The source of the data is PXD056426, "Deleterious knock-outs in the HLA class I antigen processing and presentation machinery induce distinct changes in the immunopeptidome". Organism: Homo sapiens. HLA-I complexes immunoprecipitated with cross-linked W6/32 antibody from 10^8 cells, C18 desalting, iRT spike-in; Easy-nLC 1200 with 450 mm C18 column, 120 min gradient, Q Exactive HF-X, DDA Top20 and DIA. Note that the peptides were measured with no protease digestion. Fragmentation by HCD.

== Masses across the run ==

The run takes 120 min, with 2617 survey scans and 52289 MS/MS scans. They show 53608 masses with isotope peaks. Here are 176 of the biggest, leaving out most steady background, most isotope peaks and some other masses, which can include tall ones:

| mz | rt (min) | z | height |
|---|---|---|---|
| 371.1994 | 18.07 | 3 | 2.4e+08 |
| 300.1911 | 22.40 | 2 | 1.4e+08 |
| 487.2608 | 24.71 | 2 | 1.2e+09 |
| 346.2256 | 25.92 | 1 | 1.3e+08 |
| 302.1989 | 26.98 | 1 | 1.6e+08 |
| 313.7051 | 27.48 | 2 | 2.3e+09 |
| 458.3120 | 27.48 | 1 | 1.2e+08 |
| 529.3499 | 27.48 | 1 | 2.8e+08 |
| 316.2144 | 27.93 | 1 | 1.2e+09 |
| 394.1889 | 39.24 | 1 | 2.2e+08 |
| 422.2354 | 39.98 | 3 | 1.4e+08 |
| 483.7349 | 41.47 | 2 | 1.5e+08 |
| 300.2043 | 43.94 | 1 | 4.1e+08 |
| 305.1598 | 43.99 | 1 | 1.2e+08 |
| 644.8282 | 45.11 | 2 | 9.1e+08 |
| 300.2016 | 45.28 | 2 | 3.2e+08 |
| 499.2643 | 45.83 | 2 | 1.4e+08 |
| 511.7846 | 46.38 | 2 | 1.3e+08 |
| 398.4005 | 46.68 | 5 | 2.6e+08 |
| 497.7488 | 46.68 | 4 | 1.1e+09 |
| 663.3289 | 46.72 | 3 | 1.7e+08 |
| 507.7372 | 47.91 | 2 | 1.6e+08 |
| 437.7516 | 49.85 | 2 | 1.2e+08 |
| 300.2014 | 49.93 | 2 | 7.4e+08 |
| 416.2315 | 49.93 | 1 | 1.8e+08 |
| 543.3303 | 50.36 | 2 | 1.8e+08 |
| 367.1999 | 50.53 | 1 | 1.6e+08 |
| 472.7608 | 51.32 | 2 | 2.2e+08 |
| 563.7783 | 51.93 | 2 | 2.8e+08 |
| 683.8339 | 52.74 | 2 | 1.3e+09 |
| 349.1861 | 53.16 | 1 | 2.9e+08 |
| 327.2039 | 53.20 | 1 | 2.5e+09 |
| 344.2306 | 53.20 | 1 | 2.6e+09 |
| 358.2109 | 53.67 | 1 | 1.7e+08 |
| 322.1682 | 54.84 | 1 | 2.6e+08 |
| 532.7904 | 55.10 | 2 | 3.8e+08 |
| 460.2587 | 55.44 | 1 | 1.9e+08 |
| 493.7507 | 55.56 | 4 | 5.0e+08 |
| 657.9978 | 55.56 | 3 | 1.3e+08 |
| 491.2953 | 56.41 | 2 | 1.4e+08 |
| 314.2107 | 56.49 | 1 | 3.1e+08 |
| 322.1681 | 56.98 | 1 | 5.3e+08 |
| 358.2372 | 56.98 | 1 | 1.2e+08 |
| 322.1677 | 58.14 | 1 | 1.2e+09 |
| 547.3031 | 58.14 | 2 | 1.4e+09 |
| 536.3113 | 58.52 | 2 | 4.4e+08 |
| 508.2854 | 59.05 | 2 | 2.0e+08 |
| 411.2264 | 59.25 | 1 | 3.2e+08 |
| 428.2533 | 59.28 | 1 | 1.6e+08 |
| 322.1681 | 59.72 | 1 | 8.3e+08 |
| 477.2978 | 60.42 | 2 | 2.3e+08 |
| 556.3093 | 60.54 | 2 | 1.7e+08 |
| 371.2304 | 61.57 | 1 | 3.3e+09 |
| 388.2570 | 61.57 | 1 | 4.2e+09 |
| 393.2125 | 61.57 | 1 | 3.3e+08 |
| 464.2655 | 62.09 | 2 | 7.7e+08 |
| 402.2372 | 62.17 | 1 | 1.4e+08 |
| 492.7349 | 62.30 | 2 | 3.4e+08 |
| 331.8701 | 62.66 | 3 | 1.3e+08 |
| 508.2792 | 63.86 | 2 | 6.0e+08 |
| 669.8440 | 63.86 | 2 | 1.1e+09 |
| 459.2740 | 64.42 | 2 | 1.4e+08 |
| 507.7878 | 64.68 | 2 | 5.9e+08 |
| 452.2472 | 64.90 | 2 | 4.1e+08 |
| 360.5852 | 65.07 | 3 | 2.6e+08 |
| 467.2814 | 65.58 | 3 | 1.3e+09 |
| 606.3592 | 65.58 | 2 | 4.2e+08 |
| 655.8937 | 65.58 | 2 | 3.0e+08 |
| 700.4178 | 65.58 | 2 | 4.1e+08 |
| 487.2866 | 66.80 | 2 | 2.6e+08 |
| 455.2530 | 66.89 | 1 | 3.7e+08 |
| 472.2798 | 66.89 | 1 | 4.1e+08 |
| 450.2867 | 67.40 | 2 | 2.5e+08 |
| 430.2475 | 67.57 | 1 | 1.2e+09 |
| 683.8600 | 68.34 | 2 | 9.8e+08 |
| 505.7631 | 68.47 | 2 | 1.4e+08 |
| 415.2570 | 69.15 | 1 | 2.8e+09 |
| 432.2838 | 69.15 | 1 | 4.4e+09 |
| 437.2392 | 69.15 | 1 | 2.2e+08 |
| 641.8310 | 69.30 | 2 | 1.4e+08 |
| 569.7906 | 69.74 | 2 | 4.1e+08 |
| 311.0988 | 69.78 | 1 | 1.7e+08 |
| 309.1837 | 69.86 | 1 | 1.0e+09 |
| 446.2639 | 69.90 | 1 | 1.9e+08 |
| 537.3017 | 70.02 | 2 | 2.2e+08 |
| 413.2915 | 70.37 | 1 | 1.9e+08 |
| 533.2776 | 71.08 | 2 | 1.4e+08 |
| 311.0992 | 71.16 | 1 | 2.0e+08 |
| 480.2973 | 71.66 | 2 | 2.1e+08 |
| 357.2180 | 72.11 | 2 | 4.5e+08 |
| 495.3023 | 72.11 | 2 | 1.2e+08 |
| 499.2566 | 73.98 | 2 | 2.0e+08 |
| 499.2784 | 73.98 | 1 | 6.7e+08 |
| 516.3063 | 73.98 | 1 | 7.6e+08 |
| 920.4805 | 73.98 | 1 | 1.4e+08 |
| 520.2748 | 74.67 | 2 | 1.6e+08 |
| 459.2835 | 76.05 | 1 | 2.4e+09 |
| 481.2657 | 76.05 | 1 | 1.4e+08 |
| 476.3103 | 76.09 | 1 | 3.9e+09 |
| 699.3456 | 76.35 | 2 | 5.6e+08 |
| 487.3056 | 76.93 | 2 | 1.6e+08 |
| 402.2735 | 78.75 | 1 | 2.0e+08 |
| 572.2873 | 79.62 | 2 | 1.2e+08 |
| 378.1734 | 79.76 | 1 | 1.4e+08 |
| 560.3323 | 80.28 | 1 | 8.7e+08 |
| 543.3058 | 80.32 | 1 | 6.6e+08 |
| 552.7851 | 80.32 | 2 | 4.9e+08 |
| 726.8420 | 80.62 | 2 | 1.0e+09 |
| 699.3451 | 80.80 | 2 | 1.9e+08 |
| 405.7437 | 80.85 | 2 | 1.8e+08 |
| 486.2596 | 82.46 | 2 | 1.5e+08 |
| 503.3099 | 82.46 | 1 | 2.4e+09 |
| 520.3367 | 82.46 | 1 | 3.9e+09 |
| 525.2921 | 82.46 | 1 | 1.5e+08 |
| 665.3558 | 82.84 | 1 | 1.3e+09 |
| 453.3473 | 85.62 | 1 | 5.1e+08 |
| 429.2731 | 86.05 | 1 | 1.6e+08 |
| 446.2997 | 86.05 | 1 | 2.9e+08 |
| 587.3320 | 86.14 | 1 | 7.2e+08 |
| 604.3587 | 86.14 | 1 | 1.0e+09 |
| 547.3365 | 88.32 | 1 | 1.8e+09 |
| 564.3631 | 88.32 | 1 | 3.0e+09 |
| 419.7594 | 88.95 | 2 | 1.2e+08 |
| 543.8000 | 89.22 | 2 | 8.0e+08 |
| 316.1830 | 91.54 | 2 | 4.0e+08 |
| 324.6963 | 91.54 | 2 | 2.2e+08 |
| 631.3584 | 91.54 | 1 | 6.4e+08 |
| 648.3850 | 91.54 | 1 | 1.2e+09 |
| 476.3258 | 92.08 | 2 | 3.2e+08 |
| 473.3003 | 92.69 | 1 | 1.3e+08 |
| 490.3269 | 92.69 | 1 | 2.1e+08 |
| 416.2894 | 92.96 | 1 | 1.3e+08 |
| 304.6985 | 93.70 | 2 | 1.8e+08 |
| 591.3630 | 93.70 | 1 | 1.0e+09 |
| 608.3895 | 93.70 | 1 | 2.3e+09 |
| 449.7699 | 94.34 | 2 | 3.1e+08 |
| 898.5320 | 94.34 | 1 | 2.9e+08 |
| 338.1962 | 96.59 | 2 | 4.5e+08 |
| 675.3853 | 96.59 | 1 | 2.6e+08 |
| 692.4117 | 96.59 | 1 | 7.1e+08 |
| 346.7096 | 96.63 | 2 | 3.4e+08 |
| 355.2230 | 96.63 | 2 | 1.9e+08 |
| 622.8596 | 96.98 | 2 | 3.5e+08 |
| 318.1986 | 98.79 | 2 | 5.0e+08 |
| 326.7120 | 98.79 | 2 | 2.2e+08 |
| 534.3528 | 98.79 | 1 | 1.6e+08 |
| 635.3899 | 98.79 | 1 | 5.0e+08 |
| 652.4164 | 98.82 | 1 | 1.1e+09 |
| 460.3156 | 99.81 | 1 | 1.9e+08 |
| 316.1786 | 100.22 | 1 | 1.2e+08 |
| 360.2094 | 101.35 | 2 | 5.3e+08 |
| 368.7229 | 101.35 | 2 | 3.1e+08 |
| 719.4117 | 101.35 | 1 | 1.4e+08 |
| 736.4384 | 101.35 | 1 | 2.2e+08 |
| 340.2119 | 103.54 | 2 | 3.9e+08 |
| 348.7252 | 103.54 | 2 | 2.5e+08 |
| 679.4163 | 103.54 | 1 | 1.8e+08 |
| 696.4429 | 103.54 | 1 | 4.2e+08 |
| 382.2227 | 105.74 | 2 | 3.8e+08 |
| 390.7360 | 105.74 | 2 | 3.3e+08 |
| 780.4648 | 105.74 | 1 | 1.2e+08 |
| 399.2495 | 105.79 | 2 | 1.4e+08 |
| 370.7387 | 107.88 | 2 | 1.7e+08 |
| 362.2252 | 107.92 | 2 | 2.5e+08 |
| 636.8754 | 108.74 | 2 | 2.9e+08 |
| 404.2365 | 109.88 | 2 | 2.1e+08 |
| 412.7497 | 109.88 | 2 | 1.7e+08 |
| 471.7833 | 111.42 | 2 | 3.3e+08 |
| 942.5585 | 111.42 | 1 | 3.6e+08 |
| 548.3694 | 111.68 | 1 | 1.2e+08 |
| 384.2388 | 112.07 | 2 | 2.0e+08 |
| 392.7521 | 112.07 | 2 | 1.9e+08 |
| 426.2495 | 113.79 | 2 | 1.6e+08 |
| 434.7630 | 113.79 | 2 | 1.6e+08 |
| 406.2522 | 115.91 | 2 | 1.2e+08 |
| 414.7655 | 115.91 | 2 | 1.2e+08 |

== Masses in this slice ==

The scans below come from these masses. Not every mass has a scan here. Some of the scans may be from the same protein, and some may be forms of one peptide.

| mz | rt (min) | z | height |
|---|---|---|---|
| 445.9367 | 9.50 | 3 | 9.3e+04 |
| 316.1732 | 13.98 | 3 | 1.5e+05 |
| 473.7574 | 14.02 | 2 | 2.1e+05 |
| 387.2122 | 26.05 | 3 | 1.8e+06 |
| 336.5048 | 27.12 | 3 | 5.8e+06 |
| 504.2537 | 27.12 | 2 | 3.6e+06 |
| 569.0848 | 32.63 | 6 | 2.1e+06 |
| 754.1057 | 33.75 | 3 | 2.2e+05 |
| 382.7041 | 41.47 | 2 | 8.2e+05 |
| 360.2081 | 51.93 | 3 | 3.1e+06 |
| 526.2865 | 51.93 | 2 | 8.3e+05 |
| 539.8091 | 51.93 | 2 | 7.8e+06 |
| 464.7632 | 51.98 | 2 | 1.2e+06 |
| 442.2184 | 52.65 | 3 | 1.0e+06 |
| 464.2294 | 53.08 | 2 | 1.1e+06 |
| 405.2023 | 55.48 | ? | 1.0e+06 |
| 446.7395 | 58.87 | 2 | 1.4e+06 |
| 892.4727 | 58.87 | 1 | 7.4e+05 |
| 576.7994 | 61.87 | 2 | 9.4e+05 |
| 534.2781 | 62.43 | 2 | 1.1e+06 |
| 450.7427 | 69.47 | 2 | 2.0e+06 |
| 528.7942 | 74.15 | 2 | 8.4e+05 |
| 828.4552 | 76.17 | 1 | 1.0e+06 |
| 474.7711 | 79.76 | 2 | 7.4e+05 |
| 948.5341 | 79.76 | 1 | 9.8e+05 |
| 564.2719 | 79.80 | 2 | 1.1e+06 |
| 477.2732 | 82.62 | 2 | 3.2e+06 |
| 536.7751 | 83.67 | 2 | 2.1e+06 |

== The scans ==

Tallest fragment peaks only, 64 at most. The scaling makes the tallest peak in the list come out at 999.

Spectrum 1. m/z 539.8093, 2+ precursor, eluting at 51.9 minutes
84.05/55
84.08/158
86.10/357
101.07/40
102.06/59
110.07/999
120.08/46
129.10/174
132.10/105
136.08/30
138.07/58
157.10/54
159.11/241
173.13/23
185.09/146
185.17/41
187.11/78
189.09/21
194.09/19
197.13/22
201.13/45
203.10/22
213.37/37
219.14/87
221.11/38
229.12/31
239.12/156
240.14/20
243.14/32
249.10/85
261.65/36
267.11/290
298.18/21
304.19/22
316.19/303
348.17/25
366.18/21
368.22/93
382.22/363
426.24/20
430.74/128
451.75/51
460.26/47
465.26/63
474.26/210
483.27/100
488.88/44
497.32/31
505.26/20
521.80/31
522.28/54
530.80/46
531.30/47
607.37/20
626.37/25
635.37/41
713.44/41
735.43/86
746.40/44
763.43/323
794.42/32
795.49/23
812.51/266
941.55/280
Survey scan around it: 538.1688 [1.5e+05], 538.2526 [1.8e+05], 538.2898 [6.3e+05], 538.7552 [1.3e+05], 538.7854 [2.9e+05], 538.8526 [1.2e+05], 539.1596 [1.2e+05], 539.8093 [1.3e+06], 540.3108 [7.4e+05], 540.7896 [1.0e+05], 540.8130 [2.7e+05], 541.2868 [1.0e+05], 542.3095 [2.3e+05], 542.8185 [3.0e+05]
Peaks accounted for: immonium E-H2O (84.05), immonium L/I (86.10), immonium Q (101.07), immonium E (102.06), immonium H (110.07), y1 (132.10), internal PS-CO (157.10), internal PS (185.09), y2-H2O (201.13), y2 (219.14), internal EV (229.12), a2 (239.12), b2-H2O (249.10), b4++ (261.65), b2 (267.11), y3-H2O (298.18), y3 (316.19), b3-H2O (348.17), b3 (366.18), b6++ (382.22), y4-H2O (426.24), b7++ (430.74), b8-H2O++ (465.26), b8++ (474.26), internal VRIQ (497.32), b4-NH3 (505.26), b4 (522.28), prec-H2O++ (530.80), prec-NH3++ (531.30), a5 (607.37), b5 (635.37), y6 (713.44), a6 (735.43), b6-NH3 (746.40), b6 (763.43), y7 (812.51), y8 (941.55)
Hits:
1. HEVRIQPSL: 0.99

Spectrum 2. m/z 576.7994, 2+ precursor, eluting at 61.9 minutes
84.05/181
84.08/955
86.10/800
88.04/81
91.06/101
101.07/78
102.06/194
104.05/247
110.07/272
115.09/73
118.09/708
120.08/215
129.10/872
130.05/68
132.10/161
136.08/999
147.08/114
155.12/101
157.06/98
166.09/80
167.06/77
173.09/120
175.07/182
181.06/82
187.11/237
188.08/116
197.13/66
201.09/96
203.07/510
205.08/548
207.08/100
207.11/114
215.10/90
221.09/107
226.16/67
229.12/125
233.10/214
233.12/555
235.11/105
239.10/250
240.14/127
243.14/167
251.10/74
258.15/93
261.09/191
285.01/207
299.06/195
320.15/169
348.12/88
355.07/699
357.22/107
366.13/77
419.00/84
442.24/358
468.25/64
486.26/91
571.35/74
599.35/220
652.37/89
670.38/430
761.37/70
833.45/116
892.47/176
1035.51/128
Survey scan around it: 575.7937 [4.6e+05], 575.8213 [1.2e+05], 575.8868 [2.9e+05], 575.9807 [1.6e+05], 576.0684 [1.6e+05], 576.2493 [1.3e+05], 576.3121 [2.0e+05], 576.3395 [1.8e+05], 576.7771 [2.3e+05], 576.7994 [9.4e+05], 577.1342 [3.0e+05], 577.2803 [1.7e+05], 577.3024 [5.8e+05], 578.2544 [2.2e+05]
Peaks accounted for: immonium E-H2O (84.05), immonium K-NH3 (84.08), immonium L/I (86.10), immonium D (88.04), immonium E (102.06), y1 (118.09), immonium Y (136.08), y2-H2O (215.10), y2 (233.12), b2-H2O (240.14), b2 (258.15), y3 (320.15), internal YSD-H2O (348.12), b3 (357.22), internal YSD (366.13), b4-H2O (468.25), b4 (486.26), a5 (571.35), b5 (599.35), b6-H2O (652.37), b6 (670.38), b7 (833.45), b9 (1035.51)
Hits:
1. KEVEIAYSDV: 0.99

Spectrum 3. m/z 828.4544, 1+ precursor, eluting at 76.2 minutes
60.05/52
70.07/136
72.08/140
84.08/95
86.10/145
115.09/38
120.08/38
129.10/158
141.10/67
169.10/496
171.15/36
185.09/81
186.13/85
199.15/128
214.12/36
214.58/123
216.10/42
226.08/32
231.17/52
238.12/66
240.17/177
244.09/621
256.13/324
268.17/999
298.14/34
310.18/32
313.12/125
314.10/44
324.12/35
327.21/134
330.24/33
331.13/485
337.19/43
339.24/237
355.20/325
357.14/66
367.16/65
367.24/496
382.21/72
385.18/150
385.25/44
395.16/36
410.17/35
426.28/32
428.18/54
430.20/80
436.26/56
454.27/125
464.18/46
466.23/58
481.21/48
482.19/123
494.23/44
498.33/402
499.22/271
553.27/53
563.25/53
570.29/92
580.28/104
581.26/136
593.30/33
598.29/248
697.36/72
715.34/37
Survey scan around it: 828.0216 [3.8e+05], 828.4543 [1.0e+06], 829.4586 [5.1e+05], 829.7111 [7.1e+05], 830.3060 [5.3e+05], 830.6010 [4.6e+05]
Peaks accounted for: immonium S (60.05), immonium P (70.07), immonium V (72.08), immonium L/I (86.10), a2 (216.10), y2 (231.17), internal SPA-H2O (238.12), b2 (244.09), internal SPA (256.13), internal PAV (268.17), y3 (330.24), b3 (331.13), internal SPAV (355.20), internal PAVV (367.24), internal ESPA (385.18), b4-H2O (410.17), b4 (428.18), b5-H2O (481.21), b5-NH3 (482.19), y5 (498.33), b5 (499.22), a6 (570.29), b6-H2O (580.28), b6-NH3 (581.26), b6 (598.29), b7 (697.36)
Hits:
1. NESPAVVL: 0.99

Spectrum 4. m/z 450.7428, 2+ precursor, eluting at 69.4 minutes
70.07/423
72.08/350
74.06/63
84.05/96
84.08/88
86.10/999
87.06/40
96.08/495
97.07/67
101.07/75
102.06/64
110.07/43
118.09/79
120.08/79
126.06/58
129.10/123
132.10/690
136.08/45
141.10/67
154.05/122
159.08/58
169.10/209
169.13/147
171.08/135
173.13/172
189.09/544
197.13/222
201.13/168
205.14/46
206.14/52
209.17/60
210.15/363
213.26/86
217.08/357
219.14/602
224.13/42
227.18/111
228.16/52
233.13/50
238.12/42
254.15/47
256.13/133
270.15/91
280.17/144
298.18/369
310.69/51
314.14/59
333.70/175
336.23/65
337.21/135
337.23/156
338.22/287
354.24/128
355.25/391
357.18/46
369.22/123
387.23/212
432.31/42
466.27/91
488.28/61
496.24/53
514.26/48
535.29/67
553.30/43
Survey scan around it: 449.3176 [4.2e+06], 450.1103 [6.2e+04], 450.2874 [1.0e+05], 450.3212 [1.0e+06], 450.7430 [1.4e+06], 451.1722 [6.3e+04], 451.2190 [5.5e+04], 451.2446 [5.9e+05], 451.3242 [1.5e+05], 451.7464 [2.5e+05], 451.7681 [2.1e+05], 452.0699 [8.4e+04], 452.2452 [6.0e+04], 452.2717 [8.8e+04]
Peaks accounted for: immonium P (70.07), immonium V (72.08), immonium T (74.06), immonium E-H2O (84.05), immonium L/I (86.10), immonium E (102.06), y1 (132.10), internal PA-CO (141.10), internal AS (159.08), internal PA (169.10), internal PV-CO (169.13), a2 (189.09), internal PV (197.13), y2-H2O (201.13), b2 (217.08), y2 (219.14), internal PAS-H2O (238.12), internal PAS (256.13), internal TPA (270.15), internal PVT-H2O (280.17), internal PVT (298.18), b3 (314.14), internal TPAS (357.18), y4-H2O (369.22), y4 (387.23), internal PVTPA (466.27), y5 (488.28), b5-H2O (496.24), b5 (514.26), internal PVTPAS (553.30)
Hits:
1. SEPVTPASL: 0.99

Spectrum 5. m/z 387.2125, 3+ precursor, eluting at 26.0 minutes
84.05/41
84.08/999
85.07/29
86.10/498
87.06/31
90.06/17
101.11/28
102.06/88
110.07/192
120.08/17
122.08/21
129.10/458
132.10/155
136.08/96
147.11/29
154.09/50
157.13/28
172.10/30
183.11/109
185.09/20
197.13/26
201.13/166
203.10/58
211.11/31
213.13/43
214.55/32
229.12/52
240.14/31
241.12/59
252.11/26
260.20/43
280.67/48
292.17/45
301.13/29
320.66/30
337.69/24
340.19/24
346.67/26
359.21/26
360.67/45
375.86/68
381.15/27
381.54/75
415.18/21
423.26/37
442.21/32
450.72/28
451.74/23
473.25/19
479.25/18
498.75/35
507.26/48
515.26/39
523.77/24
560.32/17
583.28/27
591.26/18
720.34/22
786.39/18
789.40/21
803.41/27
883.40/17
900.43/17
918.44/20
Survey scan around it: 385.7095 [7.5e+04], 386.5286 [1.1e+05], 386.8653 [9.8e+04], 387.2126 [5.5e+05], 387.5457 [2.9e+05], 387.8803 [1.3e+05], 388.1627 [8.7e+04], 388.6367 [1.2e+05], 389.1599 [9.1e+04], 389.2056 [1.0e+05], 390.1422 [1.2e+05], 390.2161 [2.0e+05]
Peaks accounted for: immonium E-H2O (84.05), immonium K-NH3 (84.08), immonium L/I (86.10), immonium N (87.06), a1 (101.11), immonium E (102.06), immonium H (110.07), y1 (132.10), immonium Y (136.08), b2-H2O (240.14), b2-NH3 (241.12), y2 (260.20), y4++ (280.67), y5++ (337.69), b3-NH3 (340.19), b6-NH3++ (360.67), internal ENH (381.15), prec-NH3+++ (381.54), internal NHY (415.18), y3 (423.26), b7-NH3++ (442.21), b7++ (450.72), y7++ (451.74), y8-H2O++ (507.26), y4 (560.32), b5-NH3 (583.28), b6-NH3 (720.34), y6-NH3 (786.39), y6 (803.41), b7-NH3 (883.40), b7 (900.43)
Hits:
1. KEVENHYKL: 0.99

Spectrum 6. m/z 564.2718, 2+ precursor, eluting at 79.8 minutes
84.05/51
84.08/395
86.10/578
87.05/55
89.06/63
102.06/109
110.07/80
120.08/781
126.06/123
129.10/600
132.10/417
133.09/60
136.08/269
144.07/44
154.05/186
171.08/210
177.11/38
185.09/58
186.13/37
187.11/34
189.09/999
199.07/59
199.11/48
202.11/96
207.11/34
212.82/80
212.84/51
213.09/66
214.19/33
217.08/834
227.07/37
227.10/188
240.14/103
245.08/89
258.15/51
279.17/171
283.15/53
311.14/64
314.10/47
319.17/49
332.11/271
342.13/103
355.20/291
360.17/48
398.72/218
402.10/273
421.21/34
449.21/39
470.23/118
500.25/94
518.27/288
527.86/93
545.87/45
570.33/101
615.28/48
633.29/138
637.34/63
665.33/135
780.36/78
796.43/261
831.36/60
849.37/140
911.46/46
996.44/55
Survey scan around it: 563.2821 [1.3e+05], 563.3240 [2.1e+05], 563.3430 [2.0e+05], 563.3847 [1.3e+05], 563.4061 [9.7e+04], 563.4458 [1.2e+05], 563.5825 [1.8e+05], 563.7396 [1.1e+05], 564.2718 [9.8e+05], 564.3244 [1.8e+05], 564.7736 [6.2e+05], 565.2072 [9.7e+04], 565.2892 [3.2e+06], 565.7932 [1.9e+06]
Peaks accounted for: immonium E-H2O (84.05), immonium K-NH3 (84.08), immonium L/I (86.10), immonium E (102.06), immonium F (120.08), y1 (132.10), immonium Y (136.08), internal DP-CO (185.09), a2 (189.09), b2-H2O (199.07), internal PE-CO (199.11), internal DP (213.09), b2 (217.08), internal ED-H2O (227.07), internal PE (227.10), internal EK-H2O (240.14), internal ED (245.08), internal EK (258.15), y2 (279.17), internal YF-CO (283.15), internal YF (311.14), b3-H2O (314.10), b3 (332.11), internal EDP (342.13), internal PEK (355.20), y6++ (398.72), internal EKY (421.21), internal DPEK (470.23), internal PEKY (518.27), y4 (570.33), internal PEKYF (665.33), y6 (796.43), b7-H2O (831.36), b7 (849.37), y7 (911.46), b8 (996.44)
Hits:
1. SEDPEKYFL: 0.99

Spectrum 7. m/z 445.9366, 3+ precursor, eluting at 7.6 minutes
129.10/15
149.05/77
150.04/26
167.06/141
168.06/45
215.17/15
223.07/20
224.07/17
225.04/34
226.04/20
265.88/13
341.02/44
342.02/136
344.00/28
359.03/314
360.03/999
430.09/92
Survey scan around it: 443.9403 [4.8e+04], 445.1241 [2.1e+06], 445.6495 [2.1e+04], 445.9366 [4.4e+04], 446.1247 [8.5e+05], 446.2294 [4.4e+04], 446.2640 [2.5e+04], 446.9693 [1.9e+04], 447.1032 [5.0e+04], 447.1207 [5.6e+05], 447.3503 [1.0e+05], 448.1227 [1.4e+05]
Peaks accounted for: no ion series assigned
Hits: unassigned

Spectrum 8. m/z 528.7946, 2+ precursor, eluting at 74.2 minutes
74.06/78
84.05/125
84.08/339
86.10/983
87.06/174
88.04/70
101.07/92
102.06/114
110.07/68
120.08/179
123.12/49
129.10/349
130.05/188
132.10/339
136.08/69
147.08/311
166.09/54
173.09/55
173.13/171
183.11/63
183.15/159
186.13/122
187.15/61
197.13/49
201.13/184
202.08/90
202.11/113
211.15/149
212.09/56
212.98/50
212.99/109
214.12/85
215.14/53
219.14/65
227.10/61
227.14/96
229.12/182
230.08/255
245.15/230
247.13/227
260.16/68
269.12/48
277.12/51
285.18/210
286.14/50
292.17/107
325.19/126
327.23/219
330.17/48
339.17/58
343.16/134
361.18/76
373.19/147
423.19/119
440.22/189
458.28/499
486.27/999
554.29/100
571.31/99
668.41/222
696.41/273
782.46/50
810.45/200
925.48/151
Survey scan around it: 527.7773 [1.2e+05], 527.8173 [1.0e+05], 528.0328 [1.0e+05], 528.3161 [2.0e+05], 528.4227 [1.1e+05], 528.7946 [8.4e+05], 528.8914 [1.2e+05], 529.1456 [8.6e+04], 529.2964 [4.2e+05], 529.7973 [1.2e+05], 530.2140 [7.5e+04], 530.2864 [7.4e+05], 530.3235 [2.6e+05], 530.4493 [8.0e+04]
Peaks accounted for: immonium E-H2O (84.05), immonium L/I (86.10), immonium N (87.06), immonium D (88.04), immonium E (102.06), y1 (132.10), y2-H2O (229.12), y2 (247.13), b5++ (292.17), internal PLN (325.19), internal ESI (330.17), y3-H2O (343.16), y3 (361.18), b3 (373.19), internal PLND (440.22), a4 (458.28), b4 (486.27), y5-NH3 (554.29), y5 (571.31), a6 (668.41), b6 (696.41), a7 (782.46), b7 (810.45), b8 (925.48)
Hits:
1. RESIPLNDL: 0.99

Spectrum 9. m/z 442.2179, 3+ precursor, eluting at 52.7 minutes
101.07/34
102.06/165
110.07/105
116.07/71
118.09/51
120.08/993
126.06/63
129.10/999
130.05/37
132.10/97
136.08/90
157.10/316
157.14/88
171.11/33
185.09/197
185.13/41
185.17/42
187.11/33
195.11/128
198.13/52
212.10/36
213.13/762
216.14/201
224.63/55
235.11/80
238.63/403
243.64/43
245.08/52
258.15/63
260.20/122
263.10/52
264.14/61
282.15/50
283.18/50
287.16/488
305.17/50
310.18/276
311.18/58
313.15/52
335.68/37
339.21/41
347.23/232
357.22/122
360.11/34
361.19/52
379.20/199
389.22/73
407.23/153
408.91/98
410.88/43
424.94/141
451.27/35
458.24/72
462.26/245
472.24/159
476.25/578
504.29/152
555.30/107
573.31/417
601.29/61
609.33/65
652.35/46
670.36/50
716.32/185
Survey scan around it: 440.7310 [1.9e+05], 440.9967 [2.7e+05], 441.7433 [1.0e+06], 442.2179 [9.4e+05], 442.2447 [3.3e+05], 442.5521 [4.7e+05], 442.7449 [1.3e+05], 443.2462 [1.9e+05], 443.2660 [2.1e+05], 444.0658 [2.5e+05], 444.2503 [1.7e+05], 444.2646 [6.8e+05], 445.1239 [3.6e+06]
Peaks accounted for: immonium E (102.06), immonium F (120.08), y1 (132.10), b2 (258.15), y2 (260.20), y5++ (305.17), b3-H2O (339.21), y3 (347.23), b3 (357.22), internal DED (360.11), y4 (462.26), b4 (472.24), b5 (601.29), y5 (609.33), b6 (716.32)
Hits:
1. KEVDEDFDSKL: 0.99

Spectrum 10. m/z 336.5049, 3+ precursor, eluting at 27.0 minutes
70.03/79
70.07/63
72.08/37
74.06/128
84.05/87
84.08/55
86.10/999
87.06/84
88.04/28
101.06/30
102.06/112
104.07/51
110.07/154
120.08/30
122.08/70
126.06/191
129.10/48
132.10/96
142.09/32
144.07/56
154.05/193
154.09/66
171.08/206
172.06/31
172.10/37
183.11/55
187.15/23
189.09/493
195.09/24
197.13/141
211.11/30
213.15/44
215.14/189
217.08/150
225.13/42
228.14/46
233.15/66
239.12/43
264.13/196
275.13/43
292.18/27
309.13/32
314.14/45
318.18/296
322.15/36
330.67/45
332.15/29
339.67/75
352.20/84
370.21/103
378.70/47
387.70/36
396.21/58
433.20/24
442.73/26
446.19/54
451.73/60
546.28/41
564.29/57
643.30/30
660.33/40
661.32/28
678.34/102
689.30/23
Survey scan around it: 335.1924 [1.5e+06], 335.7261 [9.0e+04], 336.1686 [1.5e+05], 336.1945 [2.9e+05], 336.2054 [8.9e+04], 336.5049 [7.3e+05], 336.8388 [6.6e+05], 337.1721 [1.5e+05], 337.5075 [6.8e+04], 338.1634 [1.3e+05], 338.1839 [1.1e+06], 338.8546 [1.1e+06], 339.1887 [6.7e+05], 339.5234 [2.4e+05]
Peaks accounted for: immonium T (74.06), immonium E-H2O (84.05), immonium L/I (86.10), immonium N (87.06), immonium E (102.06), immonium H (110.07), y1 (132.10), a2 (189.09), internal GH (195.09), y2-H2O (215.14), b2 (217.08), internal LN (228.14), y2 (233.15), internal HT (239.12), internal HH (275.13), internal NGH (309.13), y6-H2O++ (330.67), internal GHH (332.15), y6++ (339.67), y3-H2O (352.20), y3 (370.21), y7-NH3++ (387.70), y7++ (396.21), internal GHHT (433.20), internal NGHH (446.19), y8-H2O++ (451.73), y5-H2O (546.28), y5 (564.29), y6-H2O (660.33), y6-H2O isotope (661.32), y6 (678.34)
Hits:
1. SELNGHHTL: 0.99

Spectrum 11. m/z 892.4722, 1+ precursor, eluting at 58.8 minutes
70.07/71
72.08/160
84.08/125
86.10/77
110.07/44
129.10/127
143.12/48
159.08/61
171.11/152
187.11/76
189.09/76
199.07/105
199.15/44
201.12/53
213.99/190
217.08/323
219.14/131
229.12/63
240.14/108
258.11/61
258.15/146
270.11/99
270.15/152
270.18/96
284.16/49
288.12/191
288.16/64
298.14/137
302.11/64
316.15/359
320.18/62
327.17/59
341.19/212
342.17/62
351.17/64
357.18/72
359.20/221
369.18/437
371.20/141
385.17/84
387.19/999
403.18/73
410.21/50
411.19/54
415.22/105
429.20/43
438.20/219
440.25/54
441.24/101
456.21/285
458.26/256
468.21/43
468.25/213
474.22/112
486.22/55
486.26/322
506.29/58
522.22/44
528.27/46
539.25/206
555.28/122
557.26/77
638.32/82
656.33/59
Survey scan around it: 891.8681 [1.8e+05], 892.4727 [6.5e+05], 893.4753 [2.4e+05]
Peaks accounted for: immonium V (72.08), immonium L/I (86.10), a2 (143.12), b2 (171.11), y2-H2O (201.12), y2 (219.14), b3 (258.15), internal ASE-H2O (270.11), internal VST-H2O (270.15), internal ASE (288.12), internal VST (288.16), internal SEV-H2O (298.14), internal SEV (316.15), y3 (320.18), a4 (359.20), b4-H2O (369.18), b4 (387.19), internal SEVS (403.18), a5 (458.26), b5-H2O (468.25), b5 (486.26), y5 (506.29), b6-H2O (555.28), b7-H2O (656.33)
Hits:
1. VASEVSTSL: 0.95

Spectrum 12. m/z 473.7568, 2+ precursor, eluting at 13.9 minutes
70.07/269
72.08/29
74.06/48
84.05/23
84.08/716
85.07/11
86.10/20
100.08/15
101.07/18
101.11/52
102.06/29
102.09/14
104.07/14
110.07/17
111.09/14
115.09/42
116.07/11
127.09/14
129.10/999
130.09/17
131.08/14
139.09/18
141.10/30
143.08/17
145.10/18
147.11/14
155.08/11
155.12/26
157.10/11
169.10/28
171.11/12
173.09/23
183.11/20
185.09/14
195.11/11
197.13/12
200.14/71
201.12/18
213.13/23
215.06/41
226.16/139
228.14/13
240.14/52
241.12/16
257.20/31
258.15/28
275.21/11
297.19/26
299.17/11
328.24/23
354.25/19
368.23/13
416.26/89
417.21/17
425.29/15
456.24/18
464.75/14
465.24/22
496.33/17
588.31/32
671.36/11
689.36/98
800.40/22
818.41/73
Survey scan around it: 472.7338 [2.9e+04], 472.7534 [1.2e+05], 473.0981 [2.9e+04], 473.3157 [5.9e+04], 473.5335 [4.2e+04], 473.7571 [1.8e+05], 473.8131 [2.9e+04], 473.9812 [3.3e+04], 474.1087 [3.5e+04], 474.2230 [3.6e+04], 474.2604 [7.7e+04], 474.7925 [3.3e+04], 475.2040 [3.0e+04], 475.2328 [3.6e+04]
Peaks accounted for: immonium T (74.06), immonium E-H2O (84.05), immonium K-NH3 (84.08), immonium L/I (86.10), a1 (101.11), immonium E (102.06), b2-H2O (240.14), b2-NH3 (241.12), b2 (258.15), y4 (416.26), prec-H2O++ (464.75), prec-NH3++ (465.24), y6 (588.31), y7-H2O (671.36), y7 (689.36), y8-H2O (800.40), y8 (818.41)
Hits:
1. KETGDGRAL: 0.90

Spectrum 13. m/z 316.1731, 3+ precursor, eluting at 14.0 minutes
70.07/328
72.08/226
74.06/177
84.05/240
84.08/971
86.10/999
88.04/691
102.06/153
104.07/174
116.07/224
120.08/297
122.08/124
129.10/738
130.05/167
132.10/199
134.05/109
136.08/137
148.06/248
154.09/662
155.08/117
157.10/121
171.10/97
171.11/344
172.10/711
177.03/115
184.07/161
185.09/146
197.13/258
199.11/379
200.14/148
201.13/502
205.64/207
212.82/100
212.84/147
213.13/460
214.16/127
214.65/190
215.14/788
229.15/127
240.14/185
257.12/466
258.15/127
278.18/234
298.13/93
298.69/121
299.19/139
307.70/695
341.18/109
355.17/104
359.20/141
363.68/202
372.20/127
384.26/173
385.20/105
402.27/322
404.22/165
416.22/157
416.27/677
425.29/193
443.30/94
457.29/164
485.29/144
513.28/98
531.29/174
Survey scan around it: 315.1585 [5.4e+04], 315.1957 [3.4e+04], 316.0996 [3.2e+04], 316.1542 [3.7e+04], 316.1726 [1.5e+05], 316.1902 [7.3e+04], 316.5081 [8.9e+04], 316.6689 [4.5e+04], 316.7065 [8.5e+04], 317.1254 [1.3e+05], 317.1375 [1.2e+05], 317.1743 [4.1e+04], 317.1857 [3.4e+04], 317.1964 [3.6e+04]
Peaks accounted for: immonium T (74.06), immonium E-H2O (84.05), immonium K-NH3 (84.08), immonium L/I (86.10), immonium D (88.04), immonium E (102.06), y1 (132.10), b3-H2O++ (171.10), b2-H2O (240.14), b2 (258.15), b3-H2O (341.18), b3 (359.20), b7-H2O++ (363.68), b4 (416.22), y4 (416.27), y5-H2O (513.28), y5 (531.29)
Hits:
1. KETGDGRAL: 0.99

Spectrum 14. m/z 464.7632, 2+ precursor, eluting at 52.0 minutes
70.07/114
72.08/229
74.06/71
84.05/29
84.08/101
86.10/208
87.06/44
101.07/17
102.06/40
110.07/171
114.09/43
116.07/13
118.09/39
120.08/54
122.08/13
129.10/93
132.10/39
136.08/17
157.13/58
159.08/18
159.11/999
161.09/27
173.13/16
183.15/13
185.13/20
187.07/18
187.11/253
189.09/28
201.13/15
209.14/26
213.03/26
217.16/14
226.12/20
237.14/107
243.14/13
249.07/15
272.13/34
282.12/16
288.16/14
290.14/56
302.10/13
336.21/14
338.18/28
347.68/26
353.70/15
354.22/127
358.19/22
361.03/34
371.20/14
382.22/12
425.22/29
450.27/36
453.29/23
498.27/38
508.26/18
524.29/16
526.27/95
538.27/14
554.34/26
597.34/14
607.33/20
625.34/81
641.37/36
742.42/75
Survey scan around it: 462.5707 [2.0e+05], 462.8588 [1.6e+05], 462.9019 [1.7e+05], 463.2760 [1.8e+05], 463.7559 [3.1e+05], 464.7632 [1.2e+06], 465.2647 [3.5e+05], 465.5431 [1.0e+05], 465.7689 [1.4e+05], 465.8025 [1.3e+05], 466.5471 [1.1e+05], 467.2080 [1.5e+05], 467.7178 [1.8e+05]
Peaks accounted for: immonium V (72.08), immonium T (74.06), immonium H (110.07), y1 (118.09), a2 (159.11), internal TS-CO (161.09), internal VT-CO (173.13), b2 (187.11), internal TS (189.09), internal VT (201.13), internal VH-CO (209.14), y2 (217.16), internal VH (237.14), internal TST-H2O (272.13), b3 (288.16), internal TST (290.14), y3-H2O (336.21), internal TVH (338.18), b7-H2O++ (347.68), y3 (354.22), internal STVH (425.22), y4 (453.29), y5 (554.34), y6 (641.37), y7 (742.42)
Hits:
1. SVTSTVHVV: 0.99

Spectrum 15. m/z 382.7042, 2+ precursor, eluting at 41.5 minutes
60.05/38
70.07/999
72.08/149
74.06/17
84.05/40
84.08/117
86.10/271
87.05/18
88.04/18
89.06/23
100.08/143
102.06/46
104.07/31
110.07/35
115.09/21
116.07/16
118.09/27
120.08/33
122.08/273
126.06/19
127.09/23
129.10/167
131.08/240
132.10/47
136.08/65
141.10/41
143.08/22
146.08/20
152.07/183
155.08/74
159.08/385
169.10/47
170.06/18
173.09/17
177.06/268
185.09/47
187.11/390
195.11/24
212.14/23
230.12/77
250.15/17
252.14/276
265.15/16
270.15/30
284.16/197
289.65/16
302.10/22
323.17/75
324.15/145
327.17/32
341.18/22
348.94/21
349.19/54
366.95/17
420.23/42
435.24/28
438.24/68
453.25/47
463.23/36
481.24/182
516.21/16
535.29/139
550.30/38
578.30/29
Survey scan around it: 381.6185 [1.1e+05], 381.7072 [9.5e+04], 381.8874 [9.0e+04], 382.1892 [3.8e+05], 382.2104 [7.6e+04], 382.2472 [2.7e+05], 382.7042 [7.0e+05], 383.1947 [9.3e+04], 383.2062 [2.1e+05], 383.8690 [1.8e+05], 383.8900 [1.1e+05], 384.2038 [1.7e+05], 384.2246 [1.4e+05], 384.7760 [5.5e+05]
Peaks accounted for: a1 (60.05), immonium P (70.07), internal AA-CO (115.09), internal PG-CO (127.09), a2 (131.08), internal AA (143.08), internal PG (155.08), b2 (159.08), y2-H2O (169.10), y2 (187.11), internal PP (195.11), b3 (230.12), internal PPG (252.14), y3 (284.16), y4-H2O (323.17), b4 (327.17), y4 (341.18), internal PPGP (349.19), y5 (438.24), a6 (453.25), b6-H2O (463.23), b6 (481.24), y6 (535.29), a7 (550.30), b7 (578.30)
Hits:
1. SAAPPGPPA: 0.99

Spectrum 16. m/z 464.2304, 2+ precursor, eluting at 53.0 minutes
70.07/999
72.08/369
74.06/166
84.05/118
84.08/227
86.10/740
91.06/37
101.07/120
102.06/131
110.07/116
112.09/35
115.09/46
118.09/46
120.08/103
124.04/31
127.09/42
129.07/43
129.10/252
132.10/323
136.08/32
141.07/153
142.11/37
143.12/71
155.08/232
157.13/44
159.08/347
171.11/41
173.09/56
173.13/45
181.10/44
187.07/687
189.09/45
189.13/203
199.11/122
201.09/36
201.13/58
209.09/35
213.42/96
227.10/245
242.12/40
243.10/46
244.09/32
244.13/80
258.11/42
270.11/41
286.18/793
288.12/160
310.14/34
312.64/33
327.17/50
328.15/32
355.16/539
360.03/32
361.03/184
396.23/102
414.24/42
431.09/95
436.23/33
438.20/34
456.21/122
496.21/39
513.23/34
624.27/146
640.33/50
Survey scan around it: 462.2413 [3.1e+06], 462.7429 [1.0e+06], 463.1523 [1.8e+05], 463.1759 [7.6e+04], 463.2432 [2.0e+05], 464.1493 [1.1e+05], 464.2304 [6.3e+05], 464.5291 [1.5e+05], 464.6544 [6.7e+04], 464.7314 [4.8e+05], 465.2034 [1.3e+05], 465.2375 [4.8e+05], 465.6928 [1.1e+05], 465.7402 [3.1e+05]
Peaks accounted for: immonium P (70.07), immonium T (74.06), immonium E-H2O (84.05), immonium L/I (86.10), immonium Q (101.07), immonium E (102.06), internal PG-CO (127.09), y1 (132.10), internal PG (155.08), a2 (159.08), y2-H2O (171.11), internal TP-H2O (181.10), b2 (187.07), y2 (189.13), internal TP (199.11), internal PE-H2O (209.09), internal PE (227.10), internal EQ (258.11), b3-H2O (270.11), y3 (286.18), b3 (288.12), internal ETP-H2O (310.14), internal ETP (328.15), internal PEQ (355.16), y4-H2O (396.23), y4 (414.24), internal TPEQ (456.21), b5-H2O (496.21), b6-H2O (624.27), y6 (640.33)
Hits:
1. GETPEQPGL: 0.99

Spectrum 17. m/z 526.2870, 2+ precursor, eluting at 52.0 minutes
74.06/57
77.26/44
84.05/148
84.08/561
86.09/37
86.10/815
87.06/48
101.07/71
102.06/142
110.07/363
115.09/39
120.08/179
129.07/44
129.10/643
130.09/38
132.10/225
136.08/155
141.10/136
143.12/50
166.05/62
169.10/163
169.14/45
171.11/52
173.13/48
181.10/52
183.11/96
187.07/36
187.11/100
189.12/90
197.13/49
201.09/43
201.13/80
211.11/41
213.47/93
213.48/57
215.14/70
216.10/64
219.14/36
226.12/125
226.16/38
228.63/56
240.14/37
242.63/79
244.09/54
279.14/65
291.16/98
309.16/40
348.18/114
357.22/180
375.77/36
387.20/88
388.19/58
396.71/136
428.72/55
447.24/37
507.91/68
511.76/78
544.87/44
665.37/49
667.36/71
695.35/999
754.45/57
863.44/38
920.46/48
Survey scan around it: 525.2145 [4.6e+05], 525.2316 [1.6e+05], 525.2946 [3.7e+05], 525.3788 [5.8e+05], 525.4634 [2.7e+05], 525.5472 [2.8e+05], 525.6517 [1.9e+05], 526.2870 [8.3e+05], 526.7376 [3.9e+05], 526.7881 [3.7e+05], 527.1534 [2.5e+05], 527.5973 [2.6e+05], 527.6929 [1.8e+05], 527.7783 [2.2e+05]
Peaks accounted for: immonium T (74.06), immonium E-H2O (84.05), immonium L/I (86.10), immonium N (87.06), immonium E (102.06), y1 (132.10), y2-H2O (171.11), y2 (189.12), internal PAG (226.12), b5++ (291.16), internal PPN (309.16), b6++ (348.18), y4 (357.22), b3 (387.20), b7-NH3++ (388.19), b7++ (396.71), y7 (665.37), a6 (667.36), b6 (695.35), b8 (863.44), b9 (920.46)
Hits:
1. RETPPNPAGL: 0.99

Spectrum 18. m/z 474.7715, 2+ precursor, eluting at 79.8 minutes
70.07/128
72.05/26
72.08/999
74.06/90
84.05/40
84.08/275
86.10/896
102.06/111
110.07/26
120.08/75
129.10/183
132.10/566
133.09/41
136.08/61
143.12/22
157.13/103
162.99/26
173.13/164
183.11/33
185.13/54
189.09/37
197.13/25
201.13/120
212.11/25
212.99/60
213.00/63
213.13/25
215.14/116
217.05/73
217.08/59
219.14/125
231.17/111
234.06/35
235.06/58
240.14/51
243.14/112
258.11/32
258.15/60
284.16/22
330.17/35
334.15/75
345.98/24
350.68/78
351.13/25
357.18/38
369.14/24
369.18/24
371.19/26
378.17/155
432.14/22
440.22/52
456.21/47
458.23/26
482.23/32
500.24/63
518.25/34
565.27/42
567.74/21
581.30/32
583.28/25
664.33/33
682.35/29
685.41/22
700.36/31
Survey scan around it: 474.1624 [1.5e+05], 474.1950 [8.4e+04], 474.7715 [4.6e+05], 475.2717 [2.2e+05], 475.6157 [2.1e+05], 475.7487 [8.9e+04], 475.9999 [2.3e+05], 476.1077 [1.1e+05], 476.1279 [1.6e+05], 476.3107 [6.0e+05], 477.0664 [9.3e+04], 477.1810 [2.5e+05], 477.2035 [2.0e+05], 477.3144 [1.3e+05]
Peaks accounted for: immonium V (72.08), immonium T (74.06), immonium E-H2O (84.05), immonium L/I (86.10), immonium E (102.06), y1 (132.10), internal TV-CO (173.13), internal TV-H2O (183.11), internal ST (189.09), internal TV (201.13), a2 (215.14), internal ES (217.08), y2 (231.17), b2 (243.14), b3 (330.17), b5-H2O (500.24), b5 (518.25), b7-H2O (700.36)
Hits:
1. LESSTVTVL: 0.99

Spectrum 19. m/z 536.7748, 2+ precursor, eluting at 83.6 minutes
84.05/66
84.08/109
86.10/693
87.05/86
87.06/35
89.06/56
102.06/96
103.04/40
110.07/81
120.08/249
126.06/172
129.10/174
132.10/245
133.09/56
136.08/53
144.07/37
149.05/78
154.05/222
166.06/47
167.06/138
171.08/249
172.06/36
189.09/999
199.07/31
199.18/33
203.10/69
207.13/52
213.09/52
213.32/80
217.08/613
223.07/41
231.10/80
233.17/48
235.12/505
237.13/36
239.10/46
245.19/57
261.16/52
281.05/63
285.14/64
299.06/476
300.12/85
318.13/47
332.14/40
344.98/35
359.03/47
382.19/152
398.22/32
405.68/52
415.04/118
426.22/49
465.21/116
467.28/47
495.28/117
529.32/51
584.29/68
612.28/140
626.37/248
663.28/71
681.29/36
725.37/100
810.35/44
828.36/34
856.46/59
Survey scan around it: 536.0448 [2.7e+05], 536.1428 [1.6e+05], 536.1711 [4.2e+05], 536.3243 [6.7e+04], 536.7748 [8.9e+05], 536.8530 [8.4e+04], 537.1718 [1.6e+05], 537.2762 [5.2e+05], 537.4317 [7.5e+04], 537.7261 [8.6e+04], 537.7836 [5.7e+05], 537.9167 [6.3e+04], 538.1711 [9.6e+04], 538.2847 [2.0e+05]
Peaks accounted for: immonium E-H2O (84.05), immonium L/I (86.10), immonium E (102.06), immonium H (110.07), immonium F (120.08), y1 (132.10), a2 (189.09), b2-H2O (199.07), internal ET-CO (203.10), internal PH-CO (207.13), internal ET-H2O (213.09), b2 (217.08), internal ET (231.10), internal FI-CO (233.17), internal PH (235.12), y2 (245.19), internal FI (261.16), internal HF (285.14), b3-H2O (300.12), b3 (318.13), b6-H2O++ (332.14), internal PHF (382.19), internal HFI (398.22), b7-H2O++ (405.68), internal TEPH (465.21), internal PHFI (495.28), y4 (529.32), y5 (626.37), b6-H2O (663.28), b6 (681.29), b7-H2O (810.35), b7 (828.36), y7 (856.46)
Hits:
1. SETEPHFIL: 0.99

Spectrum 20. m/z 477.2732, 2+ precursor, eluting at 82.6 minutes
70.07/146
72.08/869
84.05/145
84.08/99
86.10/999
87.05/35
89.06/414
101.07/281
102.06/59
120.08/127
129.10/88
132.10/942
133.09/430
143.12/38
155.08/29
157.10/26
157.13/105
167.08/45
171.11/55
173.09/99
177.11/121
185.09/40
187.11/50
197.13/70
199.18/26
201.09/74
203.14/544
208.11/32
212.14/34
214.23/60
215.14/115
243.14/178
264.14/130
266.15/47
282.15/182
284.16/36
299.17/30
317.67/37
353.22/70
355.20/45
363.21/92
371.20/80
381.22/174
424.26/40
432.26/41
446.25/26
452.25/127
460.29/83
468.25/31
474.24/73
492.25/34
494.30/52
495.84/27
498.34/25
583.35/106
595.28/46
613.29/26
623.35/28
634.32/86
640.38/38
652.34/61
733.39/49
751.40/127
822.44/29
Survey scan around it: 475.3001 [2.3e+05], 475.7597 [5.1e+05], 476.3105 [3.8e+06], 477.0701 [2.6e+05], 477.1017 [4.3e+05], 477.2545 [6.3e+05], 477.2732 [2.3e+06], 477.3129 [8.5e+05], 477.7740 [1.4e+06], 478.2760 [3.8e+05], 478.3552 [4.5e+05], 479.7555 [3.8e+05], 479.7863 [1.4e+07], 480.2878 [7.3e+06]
Peaks accounted for: immonium P (70.07), immonium V (72.08), immonium E-H2O (84.05), immonium L/I (86.10), immonium Q (101.07), immonium E (102.06), y1 (132.10), internal VA-CO (143.12), internal PS-CO (157.10), internal PS-H2O (167.08), internal VA (171.11), internal PS (185.09), internal SV (187.11), y2 (203.14), a2 (215.14), b2 (243.14), internal PPS-H2O (264.14), internal PSV-H2O (266.15), internal PPS (282.15), internal PSV (284.16), internal PSVA (355.20), b3 (371.20), internal PPSV (381.22), internal PPSVA (452.25), b4 (468.25), y6 (583.35), b6-H2O (634.32), b6 (652.34), b7-H2O (733.39), b7 (751.40), b8 (822.44)
Hits:
1. LEQPPSVAL: 0.99

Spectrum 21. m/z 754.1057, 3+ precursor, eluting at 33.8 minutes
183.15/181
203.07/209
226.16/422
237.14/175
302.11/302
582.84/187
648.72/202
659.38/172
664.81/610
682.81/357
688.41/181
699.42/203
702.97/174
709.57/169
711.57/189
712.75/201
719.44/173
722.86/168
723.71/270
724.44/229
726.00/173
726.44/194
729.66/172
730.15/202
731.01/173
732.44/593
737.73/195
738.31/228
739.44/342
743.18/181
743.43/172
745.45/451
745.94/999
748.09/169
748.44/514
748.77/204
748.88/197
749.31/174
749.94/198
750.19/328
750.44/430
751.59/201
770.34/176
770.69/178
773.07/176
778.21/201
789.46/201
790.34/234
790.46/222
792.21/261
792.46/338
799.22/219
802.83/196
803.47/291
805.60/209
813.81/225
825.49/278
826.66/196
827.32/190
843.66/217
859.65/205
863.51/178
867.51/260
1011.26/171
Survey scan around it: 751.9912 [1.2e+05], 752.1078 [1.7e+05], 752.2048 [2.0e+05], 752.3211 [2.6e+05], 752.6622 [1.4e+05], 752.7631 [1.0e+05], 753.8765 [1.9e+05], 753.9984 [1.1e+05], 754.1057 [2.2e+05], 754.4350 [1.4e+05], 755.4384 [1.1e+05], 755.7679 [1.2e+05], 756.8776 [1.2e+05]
Peaks accounted for: no ion series assigned
Hits: no confident match

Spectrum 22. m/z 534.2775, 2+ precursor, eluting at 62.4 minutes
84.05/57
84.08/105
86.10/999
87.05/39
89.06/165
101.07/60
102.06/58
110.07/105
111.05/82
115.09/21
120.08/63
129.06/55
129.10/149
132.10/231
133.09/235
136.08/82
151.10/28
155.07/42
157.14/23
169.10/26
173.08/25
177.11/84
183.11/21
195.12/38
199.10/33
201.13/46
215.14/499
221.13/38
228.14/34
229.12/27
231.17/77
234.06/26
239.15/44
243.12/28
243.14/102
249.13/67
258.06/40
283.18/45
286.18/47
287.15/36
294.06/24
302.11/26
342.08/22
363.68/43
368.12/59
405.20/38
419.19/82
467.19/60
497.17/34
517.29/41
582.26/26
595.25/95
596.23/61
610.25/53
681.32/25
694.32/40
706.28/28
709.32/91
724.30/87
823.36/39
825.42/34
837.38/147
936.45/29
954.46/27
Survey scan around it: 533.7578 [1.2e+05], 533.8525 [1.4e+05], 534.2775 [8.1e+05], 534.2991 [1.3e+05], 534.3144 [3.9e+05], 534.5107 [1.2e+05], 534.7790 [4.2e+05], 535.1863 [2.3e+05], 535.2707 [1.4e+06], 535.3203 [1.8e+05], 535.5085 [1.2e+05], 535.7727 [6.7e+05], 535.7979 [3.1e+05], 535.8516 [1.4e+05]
Peaks accounted for: immonium E-H2O (84.05), immonium L/I (86.10), immonium Q (101.07), immonium E (102.06), immonium H (110.07), y1 (132.10), a2 (215.14), internal VQ (228.14), y2 (231.17), b2 (243.14), internal DDH (368.12), b7++ (419.19), internal DDHV (467.19), internal EDDH (497.17), a5 (582.26), b5 (610.25), a6 (681.32), b6 (709.32), y7 (825.42), b7 (837.38), b8 (936.45), y8 (954.46)
Hits:
1. IEDDHVQVL: 0.99

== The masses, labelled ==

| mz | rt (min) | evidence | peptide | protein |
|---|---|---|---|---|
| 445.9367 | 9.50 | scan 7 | unlabelled | - |
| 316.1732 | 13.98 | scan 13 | KETGDGRAL | MED14 |
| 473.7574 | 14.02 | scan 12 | KETGDGRAL | MED14 |
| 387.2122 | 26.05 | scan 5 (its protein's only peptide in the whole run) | KEVENHYKL | HPF1 (rests on one peptide) |
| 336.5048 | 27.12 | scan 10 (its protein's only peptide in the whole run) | SELNGHHTL | UBAP1 (rests on one peptide) |
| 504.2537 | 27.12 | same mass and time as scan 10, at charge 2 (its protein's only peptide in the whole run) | SELNGHHTL | UBAP1 (rests on one peptide) |
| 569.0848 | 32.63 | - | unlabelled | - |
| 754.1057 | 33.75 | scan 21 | unlabelled | - |
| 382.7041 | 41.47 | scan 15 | SAAPPGPPA | ATXN2L |
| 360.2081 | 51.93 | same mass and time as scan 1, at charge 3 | HEVRIQPSL | FBXO38 |
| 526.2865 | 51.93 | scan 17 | RETPPNPAGL | WIPI2 |
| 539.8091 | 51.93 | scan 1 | HEVRIQPSL | FBXO38 |
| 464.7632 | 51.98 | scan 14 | SVTSTVHVV | TET1 |
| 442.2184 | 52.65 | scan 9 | KEVDEDFDSKL | EFHD2 |
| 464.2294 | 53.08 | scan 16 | GETPEQPGL | EFHD2 |
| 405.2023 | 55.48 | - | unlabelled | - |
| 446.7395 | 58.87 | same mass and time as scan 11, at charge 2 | VASEVSTSL | SON |
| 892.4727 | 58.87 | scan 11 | VASEVSTSL | SON |
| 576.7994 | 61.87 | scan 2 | KEVEIAYSDV | CLIC4 |
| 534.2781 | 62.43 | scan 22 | IEDDHVQVL | FBXO38 |
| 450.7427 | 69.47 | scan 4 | SEPVTPASL | ZFR |
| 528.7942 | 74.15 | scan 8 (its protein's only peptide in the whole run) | RESIPLNDL | TBCK (rests on one peptide) |
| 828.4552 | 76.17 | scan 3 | NESPAVVL | SON |
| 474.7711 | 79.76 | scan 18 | LESSTVTVL | SON |
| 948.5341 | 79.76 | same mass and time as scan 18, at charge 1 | LESSTVTVL | SON |
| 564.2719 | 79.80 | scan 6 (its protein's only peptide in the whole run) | SEDPEKYFL | ADAMTS7 (rests on one peptide) |
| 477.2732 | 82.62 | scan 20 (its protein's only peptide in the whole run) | LEQPPSVAL | NFATC1 (rests on one peptide) |
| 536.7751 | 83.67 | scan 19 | SETEPHFIL | TET1 |

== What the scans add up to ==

- Scans 1 and 22: 2 peptides of F-box only protein 38 (FBXO38, Q6PIJ6). These scans cover residues 323-331 and 912-920 of its 1188 residues.
- Scans 3, 11 and 18: 3 peptides of Protein SON (SON, P18583). These scans cover residues 180-187, 1321-1329 and 1368-1376 of its 2426 residues.
- Scans 9 and 16: 2 peptides of EF-hand domain-containing protein D2 (EFHD2, Q96C19). These scans cover residues 22-30 and 138-148 of its 240 residues.
- Scans 14 and 19: 2 peptides of Methylcytosine dioxygenase TET1 (TET1, Q8NFU7). These scans cover residues 549-557 and 1814-1822 of its 2136 residues.